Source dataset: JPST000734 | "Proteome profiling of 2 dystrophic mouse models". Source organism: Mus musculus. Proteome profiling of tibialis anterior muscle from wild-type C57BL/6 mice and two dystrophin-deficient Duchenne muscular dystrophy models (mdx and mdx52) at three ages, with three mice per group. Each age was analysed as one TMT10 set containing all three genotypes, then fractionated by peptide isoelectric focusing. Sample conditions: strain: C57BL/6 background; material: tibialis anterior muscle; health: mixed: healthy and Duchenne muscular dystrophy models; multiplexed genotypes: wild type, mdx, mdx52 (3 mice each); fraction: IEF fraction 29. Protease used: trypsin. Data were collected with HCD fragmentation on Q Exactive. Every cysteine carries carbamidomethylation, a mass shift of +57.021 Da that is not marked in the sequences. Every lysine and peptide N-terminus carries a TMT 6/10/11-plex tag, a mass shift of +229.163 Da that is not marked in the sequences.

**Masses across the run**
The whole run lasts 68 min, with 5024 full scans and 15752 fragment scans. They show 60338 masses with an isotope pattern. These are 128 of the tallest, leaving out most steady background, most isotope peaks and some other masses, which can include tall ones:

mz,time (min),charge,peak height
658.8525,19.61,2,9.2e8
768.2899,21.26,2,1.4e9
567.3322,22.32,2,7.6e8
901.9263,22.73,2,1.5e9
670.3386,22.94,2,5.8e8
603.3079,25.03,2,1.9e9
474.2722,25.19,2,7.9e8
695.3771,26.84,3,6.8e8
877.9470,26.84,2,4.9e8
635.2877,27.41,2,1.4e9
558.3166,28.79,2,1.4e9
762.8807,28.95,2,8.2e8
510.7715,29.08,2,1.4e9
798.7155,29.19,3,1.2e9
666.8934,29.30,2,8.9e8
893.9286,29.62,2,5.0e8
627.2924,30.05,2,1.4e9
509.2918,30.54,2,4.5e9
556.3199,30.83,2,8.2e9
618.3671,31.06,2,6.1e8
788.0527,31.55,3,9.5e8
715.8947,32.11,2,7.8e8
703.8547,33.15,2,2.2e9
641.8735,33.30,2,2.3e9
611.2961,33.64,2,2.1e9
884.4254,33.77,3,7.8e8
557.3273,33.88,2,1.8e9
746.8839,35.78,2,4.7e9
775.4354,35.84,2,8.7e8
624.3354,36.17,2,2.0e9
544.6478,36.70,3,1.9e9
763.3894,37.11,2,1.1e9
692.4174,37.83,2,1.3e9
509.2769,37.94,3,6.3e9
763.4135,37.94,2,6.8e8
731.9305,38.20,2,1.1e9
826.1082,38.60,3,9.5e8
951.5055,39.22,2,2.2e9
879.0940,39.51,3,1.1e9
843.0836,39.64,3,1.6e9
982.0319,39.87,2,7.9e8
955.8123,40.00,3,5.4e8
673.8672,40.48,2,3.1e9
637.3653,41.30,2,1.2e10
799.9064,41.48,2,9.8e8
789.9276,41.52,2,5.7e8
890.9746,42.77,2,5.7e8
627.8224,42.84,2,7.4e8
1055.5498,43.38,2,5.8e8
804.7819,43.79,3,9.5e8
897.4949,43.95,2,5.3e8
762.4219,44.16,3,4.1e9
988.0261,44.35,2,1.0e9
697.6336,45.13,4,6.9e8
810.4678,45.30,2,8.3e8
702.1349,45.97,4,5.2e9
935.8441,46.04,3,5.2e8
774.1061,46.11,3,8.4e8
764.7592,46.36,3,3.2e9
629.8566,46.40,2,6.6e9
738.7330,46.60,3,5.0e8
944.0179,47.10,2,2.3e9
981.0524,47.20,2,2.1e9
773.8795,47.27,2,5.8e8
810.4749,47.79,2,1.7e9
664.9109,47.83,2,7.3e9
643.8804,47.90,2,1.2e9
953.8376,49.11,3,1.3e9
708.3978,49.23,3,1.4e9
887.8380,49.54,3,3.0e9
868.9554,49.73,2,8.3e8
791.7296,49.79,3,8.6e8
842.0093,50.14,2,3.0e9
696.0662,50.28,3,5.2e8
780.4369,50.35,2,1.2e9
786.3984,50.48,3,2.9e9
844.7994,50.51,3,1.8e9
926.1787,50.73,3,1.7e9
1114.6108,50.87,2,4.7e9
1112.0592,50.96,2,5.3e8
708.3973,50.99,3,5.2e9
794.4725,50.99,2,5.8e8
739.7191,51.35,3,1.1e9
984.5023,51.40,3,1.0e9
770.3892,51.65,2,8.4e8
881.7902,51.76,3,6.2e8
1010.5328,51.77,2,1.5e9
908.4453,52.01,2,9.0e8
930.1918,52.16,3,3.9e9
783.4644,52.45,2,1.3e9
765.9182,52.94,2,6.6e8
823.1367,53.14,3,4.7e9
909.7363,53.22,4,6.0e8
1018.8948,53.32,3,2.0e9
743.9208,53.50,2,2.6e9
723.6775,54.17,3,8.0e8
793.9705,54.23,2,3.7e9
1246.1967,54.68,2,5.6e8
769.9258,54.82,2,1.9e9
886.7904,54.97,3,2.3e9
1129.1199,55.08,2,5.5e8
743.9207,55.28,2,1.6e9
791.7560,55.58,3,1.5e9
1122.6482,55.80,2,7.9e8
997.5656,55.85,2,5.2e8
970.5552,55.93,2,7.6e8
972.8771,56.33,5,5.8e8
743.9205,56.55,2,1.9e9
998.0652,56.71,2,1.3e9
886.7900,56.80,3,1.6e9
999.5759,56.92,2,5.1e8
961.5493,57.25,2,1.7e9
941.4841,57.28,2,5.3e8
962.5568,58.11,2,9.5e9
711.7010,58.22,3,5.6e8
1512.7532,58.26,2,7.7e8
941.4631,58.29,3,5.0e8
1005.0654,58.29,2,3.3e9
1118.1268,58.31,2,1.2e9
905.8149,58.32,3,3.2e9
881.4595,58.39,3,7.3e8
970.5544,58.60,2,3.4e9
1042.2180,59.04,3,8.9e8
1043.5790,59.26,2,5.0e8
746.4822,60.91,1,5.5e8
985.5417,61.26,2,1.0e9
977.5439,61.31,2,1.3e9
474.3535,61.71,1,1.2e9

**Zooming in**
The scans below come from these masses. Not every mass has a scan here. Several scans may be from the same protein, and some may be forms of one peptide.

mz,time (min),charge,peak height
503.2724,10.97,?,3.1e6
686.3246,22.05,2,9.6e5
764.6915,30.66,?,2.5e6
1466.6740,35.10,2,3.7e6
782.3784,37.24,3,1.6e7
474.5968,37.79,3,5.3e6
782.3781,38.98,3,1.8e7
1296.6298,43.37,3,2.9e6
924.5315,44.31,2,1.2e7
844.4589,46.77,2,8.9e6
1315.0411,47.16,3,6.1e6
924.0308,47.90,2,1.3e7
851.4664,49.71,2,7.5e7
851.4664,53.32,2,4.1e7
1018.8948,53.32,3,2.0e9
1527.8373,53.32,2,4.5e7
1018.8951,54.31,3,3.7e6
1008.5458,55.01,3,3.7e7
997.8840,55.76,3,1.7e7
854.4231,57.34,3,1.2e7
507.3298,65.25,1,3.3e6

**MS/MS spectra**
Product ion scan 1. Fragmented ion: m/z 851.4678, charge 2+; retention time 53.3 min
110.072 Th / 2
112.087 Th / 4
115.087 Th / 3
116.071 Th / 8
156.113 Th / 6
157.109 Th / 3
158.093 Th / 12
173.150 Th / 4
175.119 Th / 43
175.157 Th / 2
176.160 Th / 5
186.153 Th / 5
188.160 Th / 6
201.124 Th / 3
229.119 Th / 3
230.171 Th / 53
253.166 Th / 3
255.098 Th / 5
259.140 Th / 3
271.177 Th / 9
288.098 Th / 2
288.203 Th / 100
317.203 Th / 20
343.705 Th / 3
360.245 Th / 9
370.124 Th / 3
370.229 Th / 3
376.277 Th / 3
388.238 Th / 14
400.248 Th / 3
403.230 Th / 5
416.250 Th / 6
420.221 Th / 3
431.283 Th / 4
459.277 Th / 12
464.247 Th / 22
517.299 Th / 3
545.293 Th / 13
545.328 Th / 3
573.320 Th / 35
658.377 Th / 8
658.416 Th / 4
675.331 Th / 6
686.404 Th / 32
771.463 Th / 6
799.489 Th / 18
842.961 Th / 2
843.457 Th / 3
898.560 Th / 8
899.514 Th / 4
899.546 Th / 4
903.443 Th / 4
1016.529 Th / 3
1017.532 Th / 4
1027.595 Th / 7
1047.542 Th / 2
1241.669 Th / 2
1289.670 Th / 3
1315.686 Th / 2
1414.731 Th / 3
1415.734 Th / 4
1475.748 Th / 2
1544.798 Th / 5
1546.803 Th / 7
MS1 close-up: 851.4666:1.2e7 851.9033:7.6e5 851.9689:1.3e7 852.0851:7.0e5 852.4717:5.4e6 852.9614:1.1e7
Peaks accounted for: 175.119 is y1 | 288.203 is y2 | 403.230 is y3 | 675.331 is y5 | 903.443 is y7 | 1016.529 is y8 | 317.203 is b1 | 388.238 is b2 | 459.277 is b3 | 573.320 is b4 | 686.404 is b5 | 799.489 is b6 | 898.560 is b7 | 1027.595 is b8 | 1414.731 is b11 | 157.109 is y1-H2O | 158.093 is y1-NH3 | 271.177 is y2-NH3 | 370.229 is b2-H2O | 360.245 is a2 | 431.283 is a3 | 545.328 is a4 | 201.124 is int. VE-CO | 229.119 is int. VE | 112.087 is imm(R-NH3) | 230.171 is intact tag | 1017.532 is y8 iso1 | 1415.734 is b11 iso1
Suggested sequence: SAANLIVEE(me)EDLR
Estimated confidence: 0.45
Not ruled out: SAANLIVEEE(me)DLR - 0.45

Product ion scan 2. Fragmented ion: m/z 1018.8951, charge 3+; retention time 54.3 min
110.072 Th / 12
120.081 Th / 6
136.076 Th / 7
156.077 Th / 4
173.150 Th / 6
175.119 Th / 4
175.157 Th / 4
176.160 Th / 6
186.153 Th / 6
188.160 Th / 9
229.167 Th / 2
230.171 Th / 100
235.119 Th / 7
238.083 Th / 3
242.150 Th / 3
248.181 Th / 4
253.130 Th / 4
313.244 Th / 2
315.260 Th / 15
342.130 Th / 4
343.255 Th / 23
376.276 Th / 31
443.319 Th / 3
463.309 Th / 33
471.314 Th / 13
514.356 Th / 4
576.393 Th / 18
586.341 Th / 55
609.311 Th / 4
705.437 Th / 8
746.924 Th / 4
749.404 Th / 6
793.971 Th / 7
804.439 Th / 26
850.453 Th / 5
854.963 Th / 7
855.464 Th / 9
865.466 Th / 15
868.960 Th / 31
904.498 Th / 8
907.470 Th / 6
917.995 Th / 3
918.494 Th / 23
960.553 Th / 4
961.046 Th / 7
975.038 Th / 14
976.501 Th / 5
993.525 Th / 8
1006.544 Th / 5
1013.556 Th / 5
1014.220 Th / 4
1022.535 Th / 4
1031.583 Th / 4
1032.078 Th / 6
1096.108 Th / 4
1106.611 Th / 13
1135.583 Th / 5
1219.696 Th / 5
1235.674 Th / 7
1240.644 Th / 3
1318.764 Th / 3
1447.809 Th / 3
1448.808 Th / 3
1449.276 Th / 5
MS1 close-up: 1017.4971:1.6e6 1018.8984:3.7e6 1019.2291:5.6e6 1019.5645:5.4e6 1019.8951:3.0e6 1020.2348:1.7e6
Peaks accounted for: 376.276 is y1 | 463.309 is y2 | 576.393 is y3 | 705.437 is y4 | 865.466 is y5 | 993.525 is y6 | 1106.611 is y7 | 1219.696 is y8 | 1318.764 is y9 | 1447.809 is y10 | 960.553 is y12²⁺ | 343.255 is b1 | 471.314 is b2 | 586.341 is b3 | 749.404 is b4 | 850.453 is b5 | 907.470 is b6 | 1006.544 is b7 | 1135.583 is b8 | 746.924 is b9²⁺ | 804.439 is b10²⁺ | 868.960 is b11²⁺ | 918.494 is b12²⁺ | 975.038 is b13²⁺ | 1031.583 is b14²⁺ | 976.501 is y6-NH3 | 315.260 is a1 | 443.319 is a2 | 242.150 is int. LQ | 136.076 is imm(Y) | 230.171 is intact tag | 961.046 is y12²⁺ iso1 | 1032.078 is b14²⁺ iso1 | 1448.808 is y10 iso1
Suggested sequence: LQDYTGVEKDEVILQCEISK
Estimated confidence: 0.99

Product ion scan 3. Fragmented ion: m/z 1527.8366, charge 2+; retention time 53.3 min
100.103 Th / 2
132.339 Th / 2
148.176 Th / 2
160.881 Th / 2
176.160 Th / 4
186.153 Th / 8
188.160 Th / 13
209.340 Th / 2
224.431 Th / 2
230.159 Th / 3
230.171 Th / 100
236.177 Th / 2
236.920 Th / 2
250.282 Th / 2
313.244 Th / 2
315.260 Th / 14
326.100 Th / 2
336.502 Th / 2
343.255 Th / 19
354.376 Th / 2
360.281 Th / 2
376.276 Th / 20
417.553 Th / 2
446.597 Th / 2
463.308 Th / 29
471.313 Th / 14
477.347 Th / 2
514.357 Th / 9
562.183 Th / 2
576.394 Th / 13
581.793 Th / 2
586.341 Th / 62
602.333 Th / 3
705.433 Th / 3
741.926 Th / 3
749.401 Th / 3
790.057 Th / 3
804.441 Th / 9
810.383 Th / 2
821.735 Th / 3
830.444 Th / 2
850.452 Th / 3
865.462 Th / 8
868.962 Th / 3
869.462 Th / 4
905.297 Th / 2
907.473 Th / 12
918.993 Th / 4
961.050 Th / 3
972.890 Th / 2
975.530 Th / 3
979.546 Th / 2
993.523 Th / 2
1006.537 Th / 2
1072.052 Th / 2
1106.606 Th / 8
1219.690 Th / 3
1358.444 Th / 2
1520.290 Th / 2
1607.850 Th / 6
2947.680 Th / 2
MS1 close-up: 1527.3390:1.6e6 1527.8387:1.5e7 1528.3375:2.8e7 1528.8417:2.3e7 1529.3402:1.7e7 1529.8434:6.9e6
The same neutral mass as scan 2, in a different charge state. Recurring here: scan 2's y1, y2, y3, y4, y5, y6, y7 and y8.
Peaks accounted for: 376.276 is y1 | 463.308 is y2 | 576.394 is y3 | 705.433 is y4 | 865.462 is y5 | 993.523 is y6 | 1106.606 is y7 | 1219.690 is y8 | 343.255 is b1 | 471.313 is b2 | 586.341 is b3 | 749.401 is b4 | 850.452 is b5 | 907.473 is b6 | 1006.537 is b7 | 1607.850 is b10 | 804.441 is b10²⁺ | 868.962 is b11²⁺ | 315.260 is a1 | 602.333 is int. EKD | 230.171 is intact tag | 869.462 is b11²⁺ iso1
Suggested sequence: LQDYTGVEKDEVILQCEISK
Estimated confidence: 0.99

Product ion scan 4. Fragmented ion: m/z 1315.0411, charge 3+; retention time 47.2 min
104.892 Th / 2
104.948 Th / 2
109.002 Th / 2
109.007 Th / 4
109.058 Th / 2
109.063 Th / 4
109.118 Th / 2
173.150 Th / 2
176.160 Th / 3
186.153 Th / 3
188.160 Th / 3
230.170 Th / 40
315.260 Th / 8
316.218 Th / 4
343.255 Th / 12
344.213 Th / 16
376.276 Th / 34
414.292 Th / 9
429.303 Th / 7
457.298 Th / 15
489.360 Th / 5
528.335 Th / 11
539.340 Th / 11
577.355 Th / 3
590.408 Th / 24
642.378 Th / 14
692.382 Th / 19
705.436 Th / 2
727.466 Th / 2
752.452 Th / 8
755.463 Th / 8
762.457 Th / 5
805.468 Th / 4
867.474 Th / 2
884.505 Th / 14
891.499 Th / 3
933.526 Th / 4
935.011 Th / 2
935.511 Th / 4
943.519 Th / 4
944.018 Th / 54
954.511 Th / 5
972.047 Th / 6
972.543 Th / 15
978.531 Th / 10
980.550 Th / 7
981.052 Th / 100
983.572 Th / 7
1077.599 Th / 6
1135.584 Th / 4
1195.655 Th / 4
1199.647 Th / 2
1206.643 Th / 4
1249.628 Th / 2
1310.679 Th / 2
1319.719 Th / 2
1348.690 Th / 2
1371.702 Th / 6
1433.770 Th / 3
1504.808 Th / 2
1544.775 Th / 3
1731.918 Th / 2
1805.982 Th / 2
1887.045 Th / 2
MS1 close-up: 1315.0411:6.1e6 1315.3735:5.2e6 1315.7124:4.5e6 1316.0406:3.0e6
Peaks accounted for: 376.276 is y1 | 489.360 is y2 | 590.408 is y3 | 705.436 is y4 | 762.457 is y5 | 891.499 is y6 | 978.531 is y7 | 1077.599 is y8 | 1206.643 is y9 | 1319.719 is y10 | 1433.770 is y11 | 1504.808 is y12 | 935.511 is b7 | 344.213 is y4-H2O²⁺ | 230.170 is intact tag
Suggested sequence: TSGM(ox)LTVLEEEAVFTKN(deam)LANLEVSEGDTIK
Estimated confidence: 0.55
Not ruled out: TSGM(ox)LTVLEEEAVFTKNLANLEVSEGDTIK selected as M+1 - 0.20; TSGM(ox)LTVLEEEAVFTKNLAN(deam)LEVSEGDTIK - 0.10

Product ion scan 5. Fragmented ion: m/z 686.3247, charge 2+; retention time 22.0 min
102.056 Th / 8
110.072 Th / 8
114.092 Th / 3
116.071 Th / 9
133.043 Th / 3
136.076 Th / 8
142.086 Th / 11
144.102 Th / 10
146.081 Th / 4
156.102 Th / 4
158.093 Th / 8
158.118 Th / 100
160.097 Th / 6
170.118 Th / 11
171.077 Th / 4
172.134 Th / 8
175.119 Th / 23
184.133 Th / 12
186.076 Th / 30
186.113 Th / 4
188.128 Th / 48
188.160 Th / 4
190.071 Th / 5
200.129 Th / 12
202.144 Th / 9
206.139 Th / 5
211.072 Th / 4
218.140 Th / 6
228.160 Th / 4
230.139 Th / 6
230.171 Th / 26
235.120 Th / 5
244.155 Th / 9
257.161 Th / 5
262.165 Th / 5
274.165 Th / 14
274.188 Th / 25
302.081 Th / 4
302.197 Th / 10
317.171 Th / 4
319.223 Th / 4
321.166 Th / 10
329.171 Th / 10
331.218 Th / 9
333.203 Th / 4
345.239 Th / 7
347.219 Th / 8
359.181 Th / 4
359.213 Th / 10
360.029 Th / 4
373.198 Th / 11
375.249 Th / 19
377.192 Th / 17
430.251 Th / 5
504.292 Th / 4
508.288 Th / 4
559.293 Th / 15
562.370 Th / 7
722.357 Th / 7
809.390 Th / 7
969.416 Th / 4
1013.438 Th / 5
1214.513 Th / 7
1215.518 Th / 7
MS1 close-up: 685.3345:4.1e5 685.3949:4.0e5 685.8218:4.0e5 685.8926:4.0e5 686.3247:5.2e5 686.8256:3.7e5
Peaks accounted for: 175.119 is y1 | 274.188 is y2 | 1013.438 is y8 | 359.213 is b1 | 430.251 is b2 | 559.293 is b3 | 722.357 is b4 | 809.390 is b5 | 969.416 is b6 | 158.093 is y1-NH3 | 257.161 is y2-NH3 | 331.218 is a1 | 102.056 is imm(E) | 133.043 is imm(C(cam)) | 136.076 is imm(Y) | 230.171 is intact tag
Suggested sequence: EAEYSCEVR
Estimated confidence: 0.99

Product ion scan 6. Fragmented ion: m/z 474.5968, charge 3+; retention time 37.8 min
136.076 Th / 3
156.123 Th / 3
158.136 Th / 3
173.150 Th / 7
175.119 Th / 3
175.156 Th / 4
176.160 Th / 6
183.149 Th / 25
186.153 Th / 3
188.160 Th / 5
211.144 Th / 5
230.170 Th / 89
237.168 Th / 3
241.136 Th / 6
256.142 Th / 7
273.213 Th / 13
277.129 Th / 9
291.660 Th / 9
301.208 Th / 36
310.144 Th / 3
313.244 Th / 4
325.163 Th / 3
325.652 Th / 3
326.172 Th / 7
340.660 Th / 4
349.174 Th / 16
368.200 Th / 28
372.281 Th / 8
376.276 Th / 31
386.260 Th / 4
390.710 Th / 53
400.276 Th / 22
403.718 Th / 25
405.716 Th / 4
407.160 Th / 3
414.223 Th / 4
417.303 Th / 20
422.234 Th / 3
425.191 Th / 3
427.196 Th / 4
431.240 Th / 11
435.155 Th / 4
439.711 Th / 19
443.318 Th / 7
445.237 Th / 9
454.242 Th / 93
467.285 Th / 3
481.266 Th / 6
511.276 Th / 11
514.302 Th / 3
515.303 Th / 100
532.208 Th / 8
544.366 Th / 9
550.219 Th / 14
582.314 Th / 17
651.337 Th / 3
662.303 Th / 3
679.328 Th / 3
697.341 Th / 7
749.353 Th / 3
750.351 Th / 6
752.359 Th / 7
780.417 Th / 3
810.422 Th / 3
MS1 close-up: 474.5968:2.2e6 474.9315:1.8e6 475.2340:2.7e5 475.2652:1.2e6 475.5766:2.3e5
Peaks accounted for: none
Suggested sequence: unassigned

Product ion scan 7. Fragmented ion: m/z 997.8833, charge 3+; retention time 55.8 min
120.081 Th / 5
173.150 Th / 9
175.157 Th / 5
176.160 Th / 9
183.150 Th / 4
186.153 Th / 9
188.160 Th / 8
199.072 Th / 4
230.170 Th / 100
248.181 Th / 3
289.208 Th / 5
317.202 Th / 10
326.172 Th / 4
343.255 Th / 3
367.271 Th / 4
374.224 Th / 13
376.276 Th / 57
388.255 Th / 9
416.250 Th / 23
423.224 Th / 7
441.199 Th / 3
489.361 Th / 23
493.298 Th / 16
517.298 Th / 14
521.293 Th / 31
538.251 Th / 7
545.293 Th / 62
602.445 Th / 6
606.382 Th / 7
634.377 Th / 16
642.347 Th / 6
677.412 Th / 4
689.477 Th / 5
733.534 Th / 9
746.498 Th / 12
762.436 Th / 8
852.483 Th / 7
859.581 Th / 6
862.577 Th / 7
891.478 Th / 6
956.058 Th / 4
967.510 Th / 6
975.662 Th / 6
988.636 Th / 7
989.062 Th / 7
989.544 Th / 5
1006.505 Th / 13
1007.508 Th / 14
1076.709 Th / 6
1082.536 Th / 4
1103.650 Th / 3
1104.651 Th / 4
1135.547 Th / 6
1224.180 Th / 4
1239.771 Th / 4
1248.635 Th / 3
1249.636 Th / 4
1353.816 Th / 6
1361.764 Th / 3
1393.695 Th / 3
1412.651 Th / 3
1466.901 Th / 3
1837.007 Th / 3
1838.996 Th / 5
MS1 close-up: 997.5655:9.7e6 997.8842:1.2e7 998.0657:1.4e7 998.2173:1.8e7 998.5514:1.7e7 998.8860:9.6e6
Peaks accounted for: 376.276 is y1 | 733.534 is y2 | 367.271 is y2²⁺ | 862.577 is y3 | 975.662 is y4 | 1076.709 is y5 | 1239.771 is y6 | 1353.816 is y7 | 677.412 is y7²⁺ | 1466.901 is y8 | 1224.180 is y18²⁺ | 416.250 is b1 | 545.293 is b2 | 642.347 is b3 | 852.483 is b5 | 967.510 is b6 | 1082.536 is b7 | 1412.651 is b11 | 388.255 is a1 | 517.298 is a2 | 326.172 is int. PLD | 423.224 is int. PPLD | 441.199 is int. PLDD | 538.251 is int. PPLDD | 230.170 is intact tag
Suggested sequence: WEPPLDDGGSEIINYTLEKK
Estimated confidence: 0.99

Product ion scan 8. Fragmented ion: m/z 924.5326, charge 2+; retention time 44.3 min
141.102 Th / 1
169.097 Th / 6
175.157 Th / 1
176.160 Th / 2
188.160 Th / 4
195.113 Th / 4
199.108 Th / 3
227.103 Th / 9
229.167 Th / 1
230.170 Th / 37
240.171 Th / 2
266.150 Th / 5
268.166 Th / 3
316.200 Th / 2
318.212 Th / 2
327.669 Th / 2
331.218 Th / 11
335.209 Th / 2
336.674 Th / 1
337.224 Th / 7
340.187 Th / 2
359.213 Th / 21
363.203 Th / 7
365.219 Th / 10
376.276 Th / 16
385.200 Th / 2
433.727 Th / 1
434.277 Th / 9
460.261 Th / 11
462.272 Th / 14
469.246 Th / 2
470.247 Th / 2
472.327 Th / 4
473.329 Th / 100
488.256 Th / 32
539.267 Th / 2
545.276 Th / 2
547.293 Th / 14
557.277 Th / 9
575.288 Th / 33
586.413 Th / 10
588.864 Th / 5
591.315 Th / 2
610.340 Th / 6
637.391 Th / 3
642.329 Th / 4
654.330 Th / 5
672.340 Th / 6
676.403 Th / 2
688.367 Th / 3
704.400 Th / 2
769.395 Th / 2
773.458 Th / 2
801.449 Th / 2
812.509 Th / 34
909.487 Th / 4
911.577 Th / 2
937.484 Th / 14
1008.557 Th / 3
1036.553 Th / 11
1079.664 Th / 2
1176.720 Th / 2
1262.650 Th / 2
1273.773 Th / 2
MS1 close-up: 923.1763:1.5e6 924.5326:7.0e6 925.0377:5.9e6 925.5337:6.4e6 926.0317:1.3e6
Peaks accounted for: 376.276 is y1 | 473.329 is y2 | 586.413 is y3 | 812.509 is y5 | 911.577 is y6 | 1079.664 is y8 | 1176.720 is y9 | 588.864 is y9²⁺ | 1273.773 is y10 | 637.391 is y10²⁺ | 359.213 is b1 | 488.256 is b2 | 575.288 is b3 | 672.340 is b4 | 769.395 is b5 | 937.484 is b7 | 1036.553 is b8 | 1262.650 is b10 | 470.247 is b2-H2O | 557.277 is b3-H2O | 654.330 is b4-H2O | 331.218 is a1 | 460.261 is a2 | 547.293 is a3 | 909.487 is a7 | 1008.557 is a8 | 141.102 is int. PA-CO | 169.097 is int. PA | 195.113 is int. PP | 199.108 is int. PE-CO | 227.103 is int. PE | 266.150 is int. PPA | 268.166 is int. PAV | 340.187 is int. PEI | 363.203 is int. PPPA | 365.219 is int. PPAV | 462.272 is int. PPPAV | 591.315 is int. PPAVPE | 230.170 is intact tag
Suggested sequence: EESPPPAVPEIPK
Estimated confidence: 0.99

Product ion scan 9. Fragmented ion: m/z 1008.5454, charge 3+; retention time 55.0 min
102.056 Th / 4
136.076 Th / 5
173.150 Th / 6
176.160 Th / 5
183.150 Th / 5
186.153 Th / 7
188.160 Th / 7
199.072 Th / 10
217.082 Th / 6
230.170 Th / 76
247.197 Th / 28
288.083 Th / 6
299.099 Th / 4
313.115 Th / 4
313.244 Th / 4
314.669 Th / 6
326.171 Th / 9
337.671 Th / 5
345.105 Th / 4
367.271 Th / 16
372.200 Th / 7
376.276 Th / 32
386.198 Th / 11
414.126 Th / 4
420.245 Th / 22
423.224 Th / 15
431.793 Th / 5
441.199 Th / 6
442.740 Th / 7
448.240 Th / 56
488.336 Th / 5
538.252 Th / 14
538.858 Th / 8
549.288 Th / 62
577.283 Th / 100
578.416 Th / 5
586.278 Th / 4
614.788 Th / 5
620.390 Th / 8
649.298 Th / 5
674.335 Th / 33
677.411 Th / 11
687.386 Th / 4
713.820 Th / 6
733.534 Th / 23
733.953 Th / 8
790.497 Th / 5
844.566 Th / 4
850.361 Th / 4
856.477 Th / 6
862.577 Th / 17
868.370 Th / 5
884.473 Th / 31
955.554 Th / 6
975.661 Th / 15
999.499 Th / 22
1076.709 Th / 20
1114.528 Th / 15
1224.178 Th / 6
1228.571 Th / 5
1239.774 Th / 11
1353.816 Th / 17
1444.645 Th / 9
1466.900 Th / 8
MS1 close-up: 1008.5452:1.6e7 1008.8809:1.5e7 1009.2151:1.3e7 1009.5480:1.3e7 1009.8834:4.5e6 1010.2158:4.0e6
Against scan 7, the neutral mass is about 31.99 Da heavier. Shared peaks include scan 7's y3, y4, y5, y6, y7, y7²⁺, y8 and y18²⁺. Shifted by that mass: scan 7's b1 to 448.240, b2 to 577.283, b3 to 674.335, b5 to 884.473, b6 to 999.499.
Peaks accounted for: 376.276 is y1 | 733.534 is y2 | 367.271 is y2²⁺ | 862.577 is y3 | 431.793 is y3²⁺ | 975.661 is y4 | 488.336 is y4²⁺ | 1076.709 is y5 | 538.858 is y5²⁺ | 1239.774 is y6 | 620.390 is y6²⁺ | 1353.816 is y7 | 677.411 is y7²⁺ | 1466.900 is y8 | 733.953 is y8²⁺ | 790.497 is y9²⁺ | 955.554 is y13²⁺ | 1224.178 is y18²⁺ | 448.240 is b1 | 577.283 is b2 | 674.335 is b3 | 884.473 is b5 | 999.499 is b6 | 1114.528 is b7 | 1228.571 is b9 | 1444.645 is b11 | 844.566 is y3-H2O | 420.245 is a1 | 549.288 is a2 | 856.477 is a5 | 199.072 is int. SE-H2O | 217.082 is int. SE | 288.083 is int. DDG | 326.171 is int. PLD | 345.105 is int. DDGG | 423.224 is int. PPLD | 441.199 is int. PLDD | 538.252 is int. PPLDD | 102.056 is imm(E) | 136.076 is imm(Y) | 230.170 is intact tag
Suggested sequence: W(diox)EPPLDDGGSEIINYTLEKK
Estimated confidence: 0.90

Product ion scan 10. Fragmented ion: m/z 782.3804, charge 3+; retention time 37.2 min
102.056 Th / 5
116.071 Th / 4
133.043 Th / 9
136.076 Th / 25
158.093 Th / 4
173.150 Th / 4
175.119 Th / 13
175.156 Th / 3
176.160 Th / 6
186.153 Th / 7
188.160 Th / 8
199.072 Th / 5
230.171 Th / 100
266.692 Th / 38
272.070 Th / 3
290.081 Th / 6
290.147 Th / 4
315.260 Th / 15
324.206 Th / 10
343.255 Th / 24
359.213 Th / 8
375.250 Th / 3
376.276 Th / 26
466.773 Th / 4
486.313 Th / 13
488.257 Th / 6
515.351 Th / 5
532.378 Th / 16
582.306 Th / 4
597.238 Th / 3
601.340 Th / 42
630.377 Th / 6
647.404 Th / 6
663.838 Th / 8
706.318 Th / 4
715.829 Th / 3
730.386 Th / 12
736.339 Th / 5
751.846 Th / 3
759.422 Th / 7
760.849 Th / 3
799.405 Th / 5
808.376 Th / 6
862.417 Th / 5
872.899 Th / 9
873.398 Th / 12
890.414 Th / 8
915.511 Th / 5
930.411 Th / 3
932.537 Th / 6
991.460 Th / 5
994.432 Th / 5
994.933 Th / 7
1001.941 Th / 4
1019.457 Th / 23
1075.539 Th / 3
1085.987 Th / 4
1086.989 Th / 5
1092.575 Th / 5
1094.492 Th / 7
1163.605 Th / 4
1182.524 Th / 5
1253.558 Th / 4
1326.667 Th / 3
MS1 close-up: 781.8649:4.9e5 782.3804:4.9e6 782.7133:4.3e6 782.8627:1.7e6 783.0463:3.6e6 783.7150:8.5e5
Peaks accounted for: 376.276 is y1 | 532.378 is y2 | 266.692 is y2²⁺ | 647.404 is y3 | 324.206 is y3²⁺ | 932.537 is y6 | 466.773 is y6²⁺ | 1092.575 is y7 | 1163.605 is y8 | 582.306 is y8²⁺ | 1326.667 is y9 | 663.838 is y9²⁺ | 808.376 is y11²⁺ | 872.899 is y12²⁺ | 930.411 is y13²⁺ | 1001.941 is y14²⁺ | 343.255 is b1 | 486.313 is b2 | 601.340 is b3 | 730.386 is b4 | 890.414 is b5 | 1019.457 is b6 | 1182.524 is b7 | 1253.558 is b8 | 515.351 is y2-NH3 | 630.377 is y3-NH3 | 759.422 is y4-NH3 | 915.511 is y6-NH3 | 1075.539 is y7-NH3 | 315.260 is a1 | 862.417 is a5 | 991.460 is a6 | 272.070 is int. EC-H2O | 290.081 is int. EC | 102.056 is imm(E) | 133.043 is imm(C(cam)) | 136.076 is imm(Y) | 230.171 is intact tag | 873.398 is y12²⁺ iso1
Suggested sequence: LE(me)DECEYACGVEDRK
Estimated confidence: 0.90

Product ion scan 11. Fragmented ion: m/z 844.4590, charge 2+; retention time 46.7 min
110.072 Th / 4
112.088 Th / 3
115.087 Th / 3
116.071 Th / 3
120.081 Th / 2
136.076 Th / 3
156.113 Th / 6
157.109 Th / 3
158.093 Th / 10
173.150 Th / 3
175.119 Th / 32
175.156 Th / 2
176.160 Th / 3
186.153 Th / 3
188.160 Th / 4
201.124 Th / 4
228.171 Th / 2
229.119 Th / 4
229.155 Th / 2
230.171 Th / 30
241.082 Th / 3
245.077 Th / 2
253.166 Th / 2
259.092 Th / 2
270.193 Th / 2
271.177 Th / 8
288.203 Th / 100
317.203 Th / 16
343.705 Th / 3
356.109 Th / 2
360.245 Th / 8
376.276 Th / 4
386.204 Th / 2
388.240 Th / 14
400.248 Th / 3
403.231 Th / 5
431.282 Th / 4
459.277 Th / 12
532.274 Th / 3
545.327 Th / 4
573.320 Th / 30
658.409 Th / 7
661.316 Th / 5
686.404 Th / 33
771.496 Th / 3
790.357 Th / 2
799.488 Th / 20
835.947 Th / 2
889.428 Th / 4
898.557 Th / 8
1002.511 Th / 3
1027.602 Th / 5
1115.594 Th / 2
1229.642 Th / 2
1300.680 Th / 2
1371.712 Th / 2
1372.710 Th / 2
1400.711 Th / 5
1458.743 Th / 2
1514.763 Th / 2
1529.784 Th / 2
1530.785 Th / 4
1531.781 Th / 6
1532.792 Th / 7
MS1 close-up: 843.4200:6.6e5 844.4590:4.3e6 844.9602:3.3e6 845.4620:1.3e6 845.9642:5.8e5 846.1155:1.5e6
Peaks accounted for: 175.119 is y1 | 288.203 is y2 | 403.231 is y3 | 532.274 is y4 | 661.316 is y5 | 790.357 is y6 | 889.428 is y7 | 1002.511 is y8 | 1115.594 is y9 | 1229.642 is y10 | 1300.680 is y11 | 1371.712 is y12 | 317.203 is b1 | 388.240 is b2 | 459.277 is b3 | 573.320 is b4 | 686.404 is b5 | 799.488 is b6 | 898.557 is b7 | 1027.602 is b8 | 1400.711 is b11 | 157.109 is y1-H2O | 158.093 is y1-NH3 | 270.193 is y2-H2O | 271.177 is y2-NH3 | 386.204 is y3-NH3 | 360.245 is a2 | 431.282 is a3 | 545.327 is a4 | 658.409 is a5 | 771.496 is a6 | 1372.710 is a11 | 835.947 is parent-NH3²⁺ | 201.124 is int. VE-CO | 229.119 is int. VE | 241.082 is int. EE-H2O | 245.077 is int. ED | 259.092 is int. EE | 112.088 is imm(R-NH3) | 230.171 is intact tag
Suggested sequence: SAANLIVEEEDLR
Estimated confidence: 0.99

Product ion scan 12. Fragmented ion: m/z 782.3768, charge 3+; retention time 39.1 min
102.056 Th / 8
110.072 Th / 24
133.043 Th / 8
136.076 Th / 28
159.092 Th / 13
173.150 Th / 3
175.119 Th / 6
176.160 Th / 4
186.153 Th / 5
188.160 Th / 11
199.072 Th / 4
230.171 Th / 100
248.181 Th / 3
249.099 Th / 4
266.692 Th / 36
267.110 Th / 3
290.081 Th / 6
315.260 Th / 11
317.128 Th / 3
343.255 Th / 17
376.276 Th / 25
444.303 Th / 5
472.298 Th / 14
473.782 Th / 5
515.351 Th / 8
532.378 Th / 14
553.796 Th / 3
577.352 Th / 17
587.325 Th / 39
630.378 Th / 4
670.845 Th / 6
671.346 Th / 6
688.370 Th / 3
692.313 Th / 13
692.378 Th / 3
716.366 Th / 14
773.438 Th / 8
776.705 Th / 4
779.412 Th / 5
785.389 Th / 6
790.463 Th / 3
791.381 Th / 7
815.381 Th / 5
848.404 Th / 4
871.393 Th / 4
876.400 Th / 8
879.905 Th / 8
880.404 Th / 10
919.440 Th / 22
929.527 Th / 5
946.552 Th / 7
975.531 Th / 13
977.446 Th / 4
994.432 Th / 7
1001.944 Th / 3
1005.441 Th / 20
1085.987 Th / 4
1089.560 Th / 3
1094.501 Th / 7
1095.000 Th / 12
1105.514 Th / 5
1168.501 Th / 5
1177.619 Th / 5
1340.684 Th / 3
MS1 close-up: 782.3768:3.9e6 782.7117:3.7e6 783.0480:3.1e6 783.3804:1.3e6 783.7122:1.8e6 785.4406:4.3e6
Peaks accounted for: none
Suggested sequence: not identified

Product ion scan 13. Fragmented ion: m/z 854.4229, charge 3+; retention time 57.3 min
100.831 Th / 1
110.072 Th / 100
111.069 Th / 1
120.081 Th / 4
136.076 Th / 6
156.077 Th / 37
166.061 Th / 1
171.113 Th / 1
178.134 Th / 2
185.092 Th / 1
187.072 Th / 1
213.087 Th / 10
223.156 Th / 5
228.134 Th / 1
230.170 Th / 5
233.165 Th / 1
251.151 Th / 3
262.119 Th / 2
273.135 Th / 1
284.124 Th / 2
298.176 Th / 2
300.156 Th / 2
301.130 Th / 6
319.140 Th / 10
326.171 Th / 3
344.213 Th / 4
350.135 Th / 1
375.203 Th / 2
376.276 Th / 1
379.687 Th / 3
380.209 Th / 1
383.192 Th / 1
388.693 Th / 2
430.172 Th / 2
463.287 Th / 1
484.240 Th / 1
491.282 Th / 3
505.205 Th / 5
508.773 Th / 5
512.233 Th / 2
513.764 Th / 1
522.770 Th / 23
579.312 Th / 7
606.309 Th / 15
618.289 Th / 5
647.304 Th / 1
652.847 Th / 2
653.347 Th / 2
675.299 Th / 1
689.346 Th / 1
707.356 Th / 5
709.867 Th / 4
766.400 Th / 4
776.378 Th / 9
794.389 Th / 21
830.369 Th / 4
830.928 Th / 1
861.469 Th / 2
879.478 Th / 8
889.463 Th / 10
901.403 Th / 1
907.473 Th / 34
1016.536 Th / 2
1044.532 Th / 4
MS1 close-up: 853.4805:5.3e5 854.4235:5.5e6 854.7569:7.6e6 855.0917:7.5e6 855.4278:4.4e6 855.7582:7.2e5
Peaks accounted for: 156.077 is y1 | 319.140 is y2 | 505.205 is y4 | 618.289 is y5 | 830.369 is y7 | 901.403 is y8 | 344.213 is b1 | 491.282 is b2 | 606.309 is b3 | 707.356 is b4 | 794.389 is b5 | 907.473 is b6 | 1044.532 is b7 | 522.770 is b7²⁺ | 579.312 is b8²⁺ | 652.847 is b9²⁺ | 709.867 is b10²⁺ | 830.928 is b12²⁺ | 301.130 is y2-H2O | 430.172 is y3-H2O | 689.346 is b4-H2O | 776.378 is b5-H2O | 889.463 is b6-H2O | 513.764 is b7-H2O²⁺ | 463.287 is a2 | 879.478 is a6 | 1016.536 is a7 | 171.113 is int. IG | 185.092 is int. PD-CO | 187.072 is int. GE | 213.087 is int. PD | 223.156 is int. LH-CO | 228.134 is int. NL | 251.151 is int. LH | 262.119 is int. FN | 284.124 is int. APD | 300.156 is int. IGE | 326.171 is int. PDI | 350.135 is int. GEY | 375.203 is int. IFN | 383.192 is int. PDIG | 512.233 is int. PDIGE | 675.299 is int. PDIGEY | 110.072 is imm(H) | 120.081 is imm(F) | 136.076 is imm(Y) | 230.170 is intact tag | 653.347 is b9²⁺ iso1
Suggested sequence: NFDTSLHIFNLEAPDIGEYH
Estimated confidence: 0.99

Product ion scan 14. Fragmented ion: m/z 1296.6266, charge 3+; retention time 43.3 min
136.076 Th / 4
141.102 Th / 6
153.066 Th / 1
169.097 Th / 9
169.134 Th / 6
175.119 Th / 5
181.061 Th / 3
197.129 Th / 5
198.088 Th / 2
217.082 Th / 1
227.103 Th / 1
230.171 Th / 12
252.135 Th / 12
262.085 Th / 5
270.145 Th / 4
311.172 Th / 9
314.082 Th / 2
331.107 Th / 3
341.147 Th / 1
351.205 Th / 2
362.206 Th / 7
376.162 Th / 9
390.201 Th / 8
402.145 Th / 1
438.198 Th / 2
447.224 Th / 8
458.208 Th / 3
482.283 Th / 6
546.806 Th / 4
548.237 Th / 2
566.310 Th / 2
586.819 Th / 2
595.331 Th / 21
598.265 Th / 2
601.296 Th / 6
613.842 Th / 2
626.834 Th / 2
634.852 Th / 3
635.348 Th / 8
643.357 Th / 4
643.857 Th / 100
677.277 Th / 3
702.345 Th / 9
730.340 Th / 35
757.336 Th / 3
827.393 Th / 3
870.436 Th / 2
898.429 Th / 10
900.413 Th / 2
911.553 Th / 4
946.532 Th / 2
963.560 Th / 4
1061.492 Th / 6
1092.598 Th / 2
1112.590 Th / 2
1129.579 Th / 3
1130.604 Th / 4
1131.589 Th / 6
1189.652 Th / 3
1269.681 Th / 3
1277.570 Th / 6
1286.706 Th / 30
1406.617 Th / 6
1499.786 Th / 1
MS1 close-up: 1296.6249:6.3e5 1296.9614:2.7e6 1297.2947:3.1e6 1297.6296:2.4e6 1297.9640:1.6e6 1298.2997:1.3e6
Peaks accounted for: 175.119 is y1 | 963.560 is y5 | 482.283 is y5²⁺ | 1092.598 is y6 | 546.806 is y6²⁺ | 1189.652 is y7 | 595.331 is y7²⁺ | 1286.706 is y8 | 643.857 is y8²⁺ | 390.201 is b1 | 447.224 is b2 | 601.296 is b4 | 730.340 is b5 | 827.393 is b6 | 898.429 is b7 | 1061.492 is b8 | 1277.570 is b10 | 1406.617 is b11 | 376.162 is y2-NH3 | 946.532 is y5-NH3 | 586.819 is y7-NH3²⁺ | 1269.681 is y8-NH3 | 634.852 is y8-H2O²⁺ | 635.348 is y8-NH3²⁺ | 362.206 is a1 | 702.345 is a5 | 870.436 is a7 | 141.102 is int. PA-CO | 169.097 is int. PA | 169.134 is int. PV-CO | 197.129 is int. PV | 217.082 is int. TD | 227.103 is int. EP | 252.135 is int. PAT-H2O | 262.085 is int. NM(ox) | 270.145 is int. PAT | 311.172 is int. PVN | 341.147 is int. PEN | 438.198 is int. PPEN | 458.208 is int. PVNM(ox) | 548.237 is int. PAYTD | 677.277 is int. PAYTDE | 136.076 is imm(Y) | 230.171 is intact tag
Suggested sequence: CGPGEPAYTDEPVNM(ox)SAPATVPDPPENVKW(diox)R
Estimated confidence: 0.30
Not ruled out: anything else - 0.70

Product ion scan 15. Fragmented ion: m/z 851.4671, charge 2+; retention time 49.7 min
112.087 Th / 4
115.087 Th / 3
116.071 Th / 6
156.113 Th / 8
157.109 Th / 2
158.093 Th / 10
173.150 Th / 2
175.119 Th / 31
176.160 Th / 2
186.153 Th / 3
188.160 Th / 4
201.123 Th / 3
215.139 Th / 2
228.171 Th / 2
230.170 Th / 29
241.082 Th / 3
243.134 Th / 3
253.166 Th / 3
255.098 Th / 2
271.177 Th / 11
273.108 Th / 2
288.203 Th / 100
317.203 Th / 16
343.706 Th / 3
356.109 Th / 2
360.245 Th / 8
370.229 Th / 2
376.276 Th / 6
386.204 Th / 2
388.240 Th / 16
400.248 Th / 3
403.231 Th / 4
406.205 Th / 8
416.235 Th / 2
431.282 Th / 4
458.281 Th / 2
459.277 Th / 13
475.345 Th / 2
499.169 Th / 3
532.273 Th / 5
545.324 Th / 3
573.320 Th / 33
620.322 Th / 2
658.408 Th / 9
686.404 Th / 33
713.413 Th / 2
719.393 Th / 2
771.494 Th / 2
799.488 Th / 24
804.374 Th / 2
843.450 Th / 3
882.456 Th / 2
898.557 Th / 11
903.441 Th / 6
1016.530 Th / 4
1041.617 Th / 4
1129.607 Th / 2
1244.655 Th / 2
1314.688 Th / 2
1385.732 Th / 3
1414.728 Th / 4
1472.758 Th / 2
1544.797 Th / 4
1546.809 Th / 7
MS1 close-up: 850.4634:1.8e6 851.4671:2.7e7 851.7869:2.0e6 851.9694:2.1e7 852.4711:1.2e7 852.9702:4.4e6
Against scan 11, the neutral mass is about 14.02 Da heavier. The peaks in common include scan 11's b4, b5, b6, b7, y1, y2, y3 and y4. Moved by the same mass: scan 11's b8 to 1041.617, b11 to 1414.728, y6 to 804.374, y7 to 903.441, y8 to 1016.530.
Peaks accounted for: 175.119 is y1 | 288.203 is y2 | 403.231 is y3 | 532.273 is y4 | 804.374 is y6 | 903.441 is y7 | 1016.530 is y8 | 1129.607 is y9 | 1314.688 is y11 | 1385.732 is y12 | 317.203 is b1 | 388.240 is b2 | 459.277 is b3 | 573.320 is b4 | 686.404 is b5 | 799.488 is b6 | 898.557 is b7 | 1041.617 is b8 | 1414.728 is b11 | 157.109 is y1-H2O | 158.093 is y1-NH3 | 271.177 is y2-NH3 | 386.204 is y3-NH3 | 370.229 is b2-H2O | 360.245 is a2 | 431.282 is a3 | 545.324 is a4 | 658.408 is a5 | 771.494 is a6 | 215.139 is int. VE(me)-CO | 243.134 is int. VE(me) | 255.098 is int. E(me)E-H2O | 273.108 is int. E(me)E | 112.087 is imm(R-NH3) | 230.170 is intact tag
Suggested sequence: SAANLIVE(me)EEDLR
Estimated confidence: 0.85
Not ruled out: anything else - 0.15

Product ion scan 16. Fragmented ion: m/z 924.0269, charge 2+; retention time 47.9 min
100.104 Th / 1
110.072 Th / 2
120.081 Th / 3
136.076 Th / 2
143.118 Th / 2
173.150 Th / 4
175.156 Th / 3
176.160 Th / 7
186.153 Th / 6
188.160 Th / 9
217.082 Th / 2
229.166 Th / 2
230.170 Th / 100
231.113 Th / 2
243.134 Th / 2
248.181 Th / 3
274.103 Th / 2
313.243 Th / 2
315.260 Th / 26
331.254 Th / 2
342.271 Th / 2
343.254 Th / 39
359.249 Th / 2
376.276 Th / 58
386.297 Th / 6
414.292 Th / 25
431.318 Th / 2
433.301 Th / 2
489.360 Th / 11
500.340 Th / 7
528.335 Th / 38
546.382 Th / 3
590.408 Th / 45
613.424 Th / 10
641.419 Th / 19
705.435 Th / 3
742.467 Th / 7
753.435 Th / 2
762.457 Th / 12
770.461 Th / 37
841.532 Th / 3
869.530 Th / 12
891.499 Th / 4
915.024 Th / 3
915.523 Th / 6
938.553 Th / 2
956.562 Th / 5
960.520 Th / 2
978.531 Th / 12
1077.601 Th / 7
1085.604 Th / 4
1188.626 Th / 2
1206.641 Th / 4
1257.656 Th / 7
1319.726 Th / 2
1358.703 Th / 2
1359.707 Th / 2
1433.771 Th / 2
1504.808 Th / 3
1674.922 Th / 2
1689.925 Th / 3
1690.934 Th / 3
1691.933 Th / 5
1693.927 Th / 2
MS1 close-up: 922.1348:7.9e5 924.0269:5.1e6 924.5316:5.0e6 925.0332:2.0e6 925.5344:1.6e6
Peaks accounted for: 376.276 is y1 | 489.360 is y2 | 590.408 is y3 | 705.435 is y4 | 762.457 is y5 | 891.499 is y6 | 978.531 is y7 | 1077.601 is y8 | 1206.641 is y9 | 1319.726 is y10 | 1433.771 is y11 | 1504.808 is y12 | 343.254 is b1 | 414.292 is b2 | 528.335 is b3 | 641.419 is b4 | 770.461 is b5 | 869.530 is b6 | 956.562 is b7 | 1085.604 is b8 | 1257.656 is b10 | 1358.703 is b11 | 359.249 is y1-NH3 | 960.520 is y7-H2O | 1188.626 is y9-H2O | 753.435 is b5-NH3 | 938.553 is b7-H2O | 315.260 is a1 | 386.297 is a2 | 500.340 is a3 | 613.424 is a4 | 742.467 is a5 | 841.532 is a6 | 915.024 is parent-H2O²⁺ | 915.523 is parent-NH3²⁺ | 217.082 is int. SE | 243.134 is int. LE | 274.103 is int. SEG | 230.170 is intact tag | 1359.707 is b11 iso1
Suggested sequence: LANLEVSEGDTIK
Estimated confidence: 0.99

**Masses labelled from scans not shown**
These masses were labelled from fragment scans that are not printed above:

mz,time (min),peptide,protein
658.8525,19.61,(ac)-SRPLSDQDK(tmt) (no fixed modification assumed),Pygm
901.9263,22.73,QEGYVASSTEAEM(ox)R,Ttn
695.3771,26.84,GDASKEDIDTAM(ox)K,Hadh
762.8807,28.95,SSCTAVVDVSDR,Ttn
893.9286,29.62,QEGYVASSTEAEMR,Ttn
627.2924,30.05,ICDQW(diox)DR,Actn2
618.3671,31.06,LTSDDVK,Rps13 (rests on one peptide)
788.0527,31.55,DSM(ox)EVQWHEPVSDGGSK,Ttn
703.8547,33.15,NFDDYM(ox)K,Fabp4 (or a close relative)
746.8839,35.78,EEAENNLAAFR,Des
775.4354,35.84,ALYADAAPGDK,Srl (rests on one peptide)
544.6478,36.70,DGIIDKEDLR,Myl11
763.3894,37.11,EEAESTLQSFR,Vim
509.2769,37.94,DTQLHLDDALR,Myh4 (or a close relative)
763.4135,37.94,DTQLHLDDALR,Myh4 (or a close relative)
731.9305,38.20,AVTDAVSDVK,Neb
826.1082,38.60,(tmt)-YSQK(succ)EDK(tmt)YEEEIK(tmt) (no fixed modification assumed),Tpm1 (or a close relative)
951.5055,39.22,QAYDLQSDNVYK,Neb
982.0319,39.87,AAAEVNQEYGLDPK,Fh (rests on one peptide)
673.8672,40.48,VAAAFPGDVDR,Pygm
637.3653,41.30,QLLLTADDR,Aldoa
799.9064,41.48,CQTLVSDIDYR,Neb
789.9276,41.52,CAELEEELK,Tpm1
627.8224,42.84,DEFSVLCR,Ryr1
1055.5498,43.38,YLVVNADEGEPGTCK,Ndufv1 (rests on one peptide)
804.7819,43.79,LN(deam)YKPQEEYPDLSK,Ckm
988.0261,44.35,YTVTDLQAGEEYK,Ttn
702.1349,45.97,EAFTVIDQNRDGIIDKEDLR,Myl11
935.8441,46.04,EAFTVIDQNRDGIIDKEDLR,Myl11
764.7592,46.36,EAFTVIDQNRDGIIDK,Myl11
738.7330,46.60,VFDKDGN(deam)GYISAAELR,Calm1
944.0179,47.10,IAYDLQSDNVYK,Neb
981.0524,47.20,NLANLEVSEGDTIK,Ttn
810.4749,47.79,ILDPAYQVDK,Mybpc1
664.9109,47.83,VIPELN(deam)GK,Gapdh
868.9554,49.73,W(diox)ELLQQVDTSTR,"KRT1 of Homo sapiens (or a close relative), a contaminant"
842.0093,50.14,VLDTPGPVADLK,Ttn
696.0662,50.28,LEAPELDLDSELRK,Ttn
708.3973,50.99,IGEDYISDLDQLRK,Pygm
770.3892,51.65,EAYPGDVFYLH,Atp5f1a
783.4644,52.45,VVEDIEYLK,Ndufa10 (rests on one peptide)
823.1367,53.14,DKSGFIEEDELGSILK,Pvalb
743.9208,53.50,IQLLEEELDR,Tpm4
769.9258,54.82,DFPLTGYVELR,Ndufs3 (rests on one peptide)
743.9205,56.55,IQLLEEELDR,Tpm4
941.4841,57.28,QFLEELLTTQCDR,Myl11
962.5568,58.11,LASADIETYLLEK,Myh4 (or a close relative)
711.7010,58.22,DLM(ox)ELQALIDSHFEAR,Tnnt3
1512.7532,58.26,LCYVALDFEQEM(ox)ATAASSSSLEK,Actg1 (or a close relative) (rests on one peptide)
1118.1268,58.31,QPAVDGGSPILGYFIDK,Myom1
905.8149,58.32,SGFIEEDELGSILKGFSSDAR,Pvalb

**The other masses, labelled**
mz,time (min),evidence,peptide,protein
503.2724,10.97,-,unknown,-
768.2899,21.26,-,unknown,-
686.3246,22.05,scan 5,EAEYSCEVR,Ttn
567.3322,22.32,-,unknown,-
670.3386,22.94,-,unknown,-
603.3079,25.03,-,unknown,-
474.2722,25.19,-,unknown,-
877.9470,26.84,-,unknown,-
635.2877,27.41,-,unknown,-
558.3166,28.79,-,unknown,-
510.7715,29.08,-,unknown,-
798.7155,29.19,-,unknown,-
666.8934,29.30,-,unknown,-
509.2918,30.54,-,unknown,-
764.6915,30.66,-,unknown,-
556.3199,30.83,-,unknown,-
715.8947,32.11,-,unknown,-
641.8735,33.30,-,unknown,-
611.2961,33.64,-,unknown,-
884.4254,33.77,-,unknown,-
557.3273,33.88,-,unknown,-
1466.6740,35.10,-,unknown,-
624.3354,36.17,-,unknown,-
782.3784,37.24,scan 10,LE(me)DECEYACGVEDRK,Ttn
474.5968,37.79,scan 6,unknown,-
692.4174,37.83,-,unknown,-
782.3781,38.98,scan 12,unknown,-
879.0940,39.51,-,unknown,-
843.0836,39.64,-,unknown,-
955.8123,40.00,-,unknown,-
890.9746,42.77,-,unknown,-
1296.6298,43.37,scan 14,CGPGEPAYTDEPVNM(ox)SAPATVPDPPENVKW(diox)R (only a guess),"Ttn, if the peptide is right"
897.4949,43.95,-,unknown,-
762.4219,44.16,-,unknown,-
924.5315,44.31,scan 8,EESPPPAVPEIPK,Ttn
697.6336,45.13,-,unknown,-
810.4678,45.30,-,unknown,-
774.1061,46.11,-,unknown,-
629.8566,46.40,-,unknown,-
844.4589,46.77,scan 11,SAANLIVEEEDLR,Ttn
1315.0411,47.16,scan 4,TSGM(ox)LTVLEEEAVFTKN(deam)LANLEVSEGDTIK (uncertain),Ttn
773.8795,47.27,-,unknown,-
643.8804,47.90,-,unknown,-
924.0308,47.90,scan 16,LANLEVSEGDTIK,Ttn
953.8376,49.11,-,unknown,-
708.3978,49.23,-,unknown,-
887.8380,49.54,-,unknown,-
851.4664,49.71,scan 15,SAANLIVE(me)EEDLR,Ttn
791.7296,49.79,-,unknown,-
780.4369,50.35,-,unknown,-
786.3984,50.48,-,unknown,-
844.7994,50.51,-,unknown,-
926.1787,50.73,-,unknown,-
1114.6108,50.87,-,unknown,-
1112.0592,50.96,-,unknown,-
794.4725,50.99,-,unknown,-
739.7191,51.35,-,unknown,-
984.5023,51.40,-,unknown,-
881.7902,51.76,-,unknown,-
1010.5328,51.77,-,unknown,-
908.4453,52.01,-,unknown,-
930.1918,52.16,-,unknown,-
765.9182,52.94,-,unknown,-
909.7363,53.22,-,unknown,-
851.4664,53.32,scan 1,SAANLIVEE(me)EDLR (site uncertain),Ttn
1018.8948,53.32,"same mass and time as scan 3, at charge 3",LQDYTGVEKDEVILQCEISK,Ttn
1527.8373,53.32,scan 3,LQDYTGVEKDEVILQCEISK,Ttn
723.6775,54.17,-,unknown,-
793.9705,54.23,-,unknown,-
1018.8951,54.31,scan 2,LQDYTGVEKDEVILQCEISK,Ttn
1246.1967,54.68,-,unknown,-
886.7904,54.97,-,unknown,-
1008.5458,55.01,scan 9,W(diox)EPPLDDGGSEIINYTLEKK,Ttn
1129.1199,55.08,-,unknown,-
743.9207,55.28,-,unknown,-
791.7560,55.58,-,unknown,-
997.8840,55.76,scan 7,WEPPLDDGGSEIINYTLEKK,Ttn
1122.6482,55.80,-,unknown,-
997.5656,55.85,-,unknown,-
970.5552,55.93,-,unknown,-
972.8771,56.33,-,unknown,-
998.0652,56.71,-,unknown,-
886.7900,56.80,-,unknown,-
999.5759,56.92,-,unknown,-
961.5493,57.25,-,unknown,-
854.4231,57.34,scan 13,NFDTSLHIFNLEAPDIGEYH,Ttn
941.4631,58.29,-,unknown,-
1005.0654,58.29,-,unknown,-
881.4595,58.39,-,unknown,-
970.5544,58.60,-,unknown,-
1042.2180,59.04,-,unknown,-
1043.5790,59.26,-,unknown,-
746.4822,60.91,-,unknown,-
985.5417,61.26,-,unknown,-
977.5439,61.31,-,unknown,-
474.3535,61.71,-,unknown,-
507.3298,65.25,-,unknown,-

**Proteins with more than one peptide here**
- Scans 1, 2, 3, 4, 5, 7, 8, 9, 10, 11, 13, 15 and 16: 9 peptides of Titin (Ttn, A2ASS6). These scans cover residues 7398-7417, 10279-10291, 13813-13832, 14229-14237, 14241-14270, 14512-14524, 14675-14689 and 16611-16630 of its 35213 residues. Scan 14 may belong here too.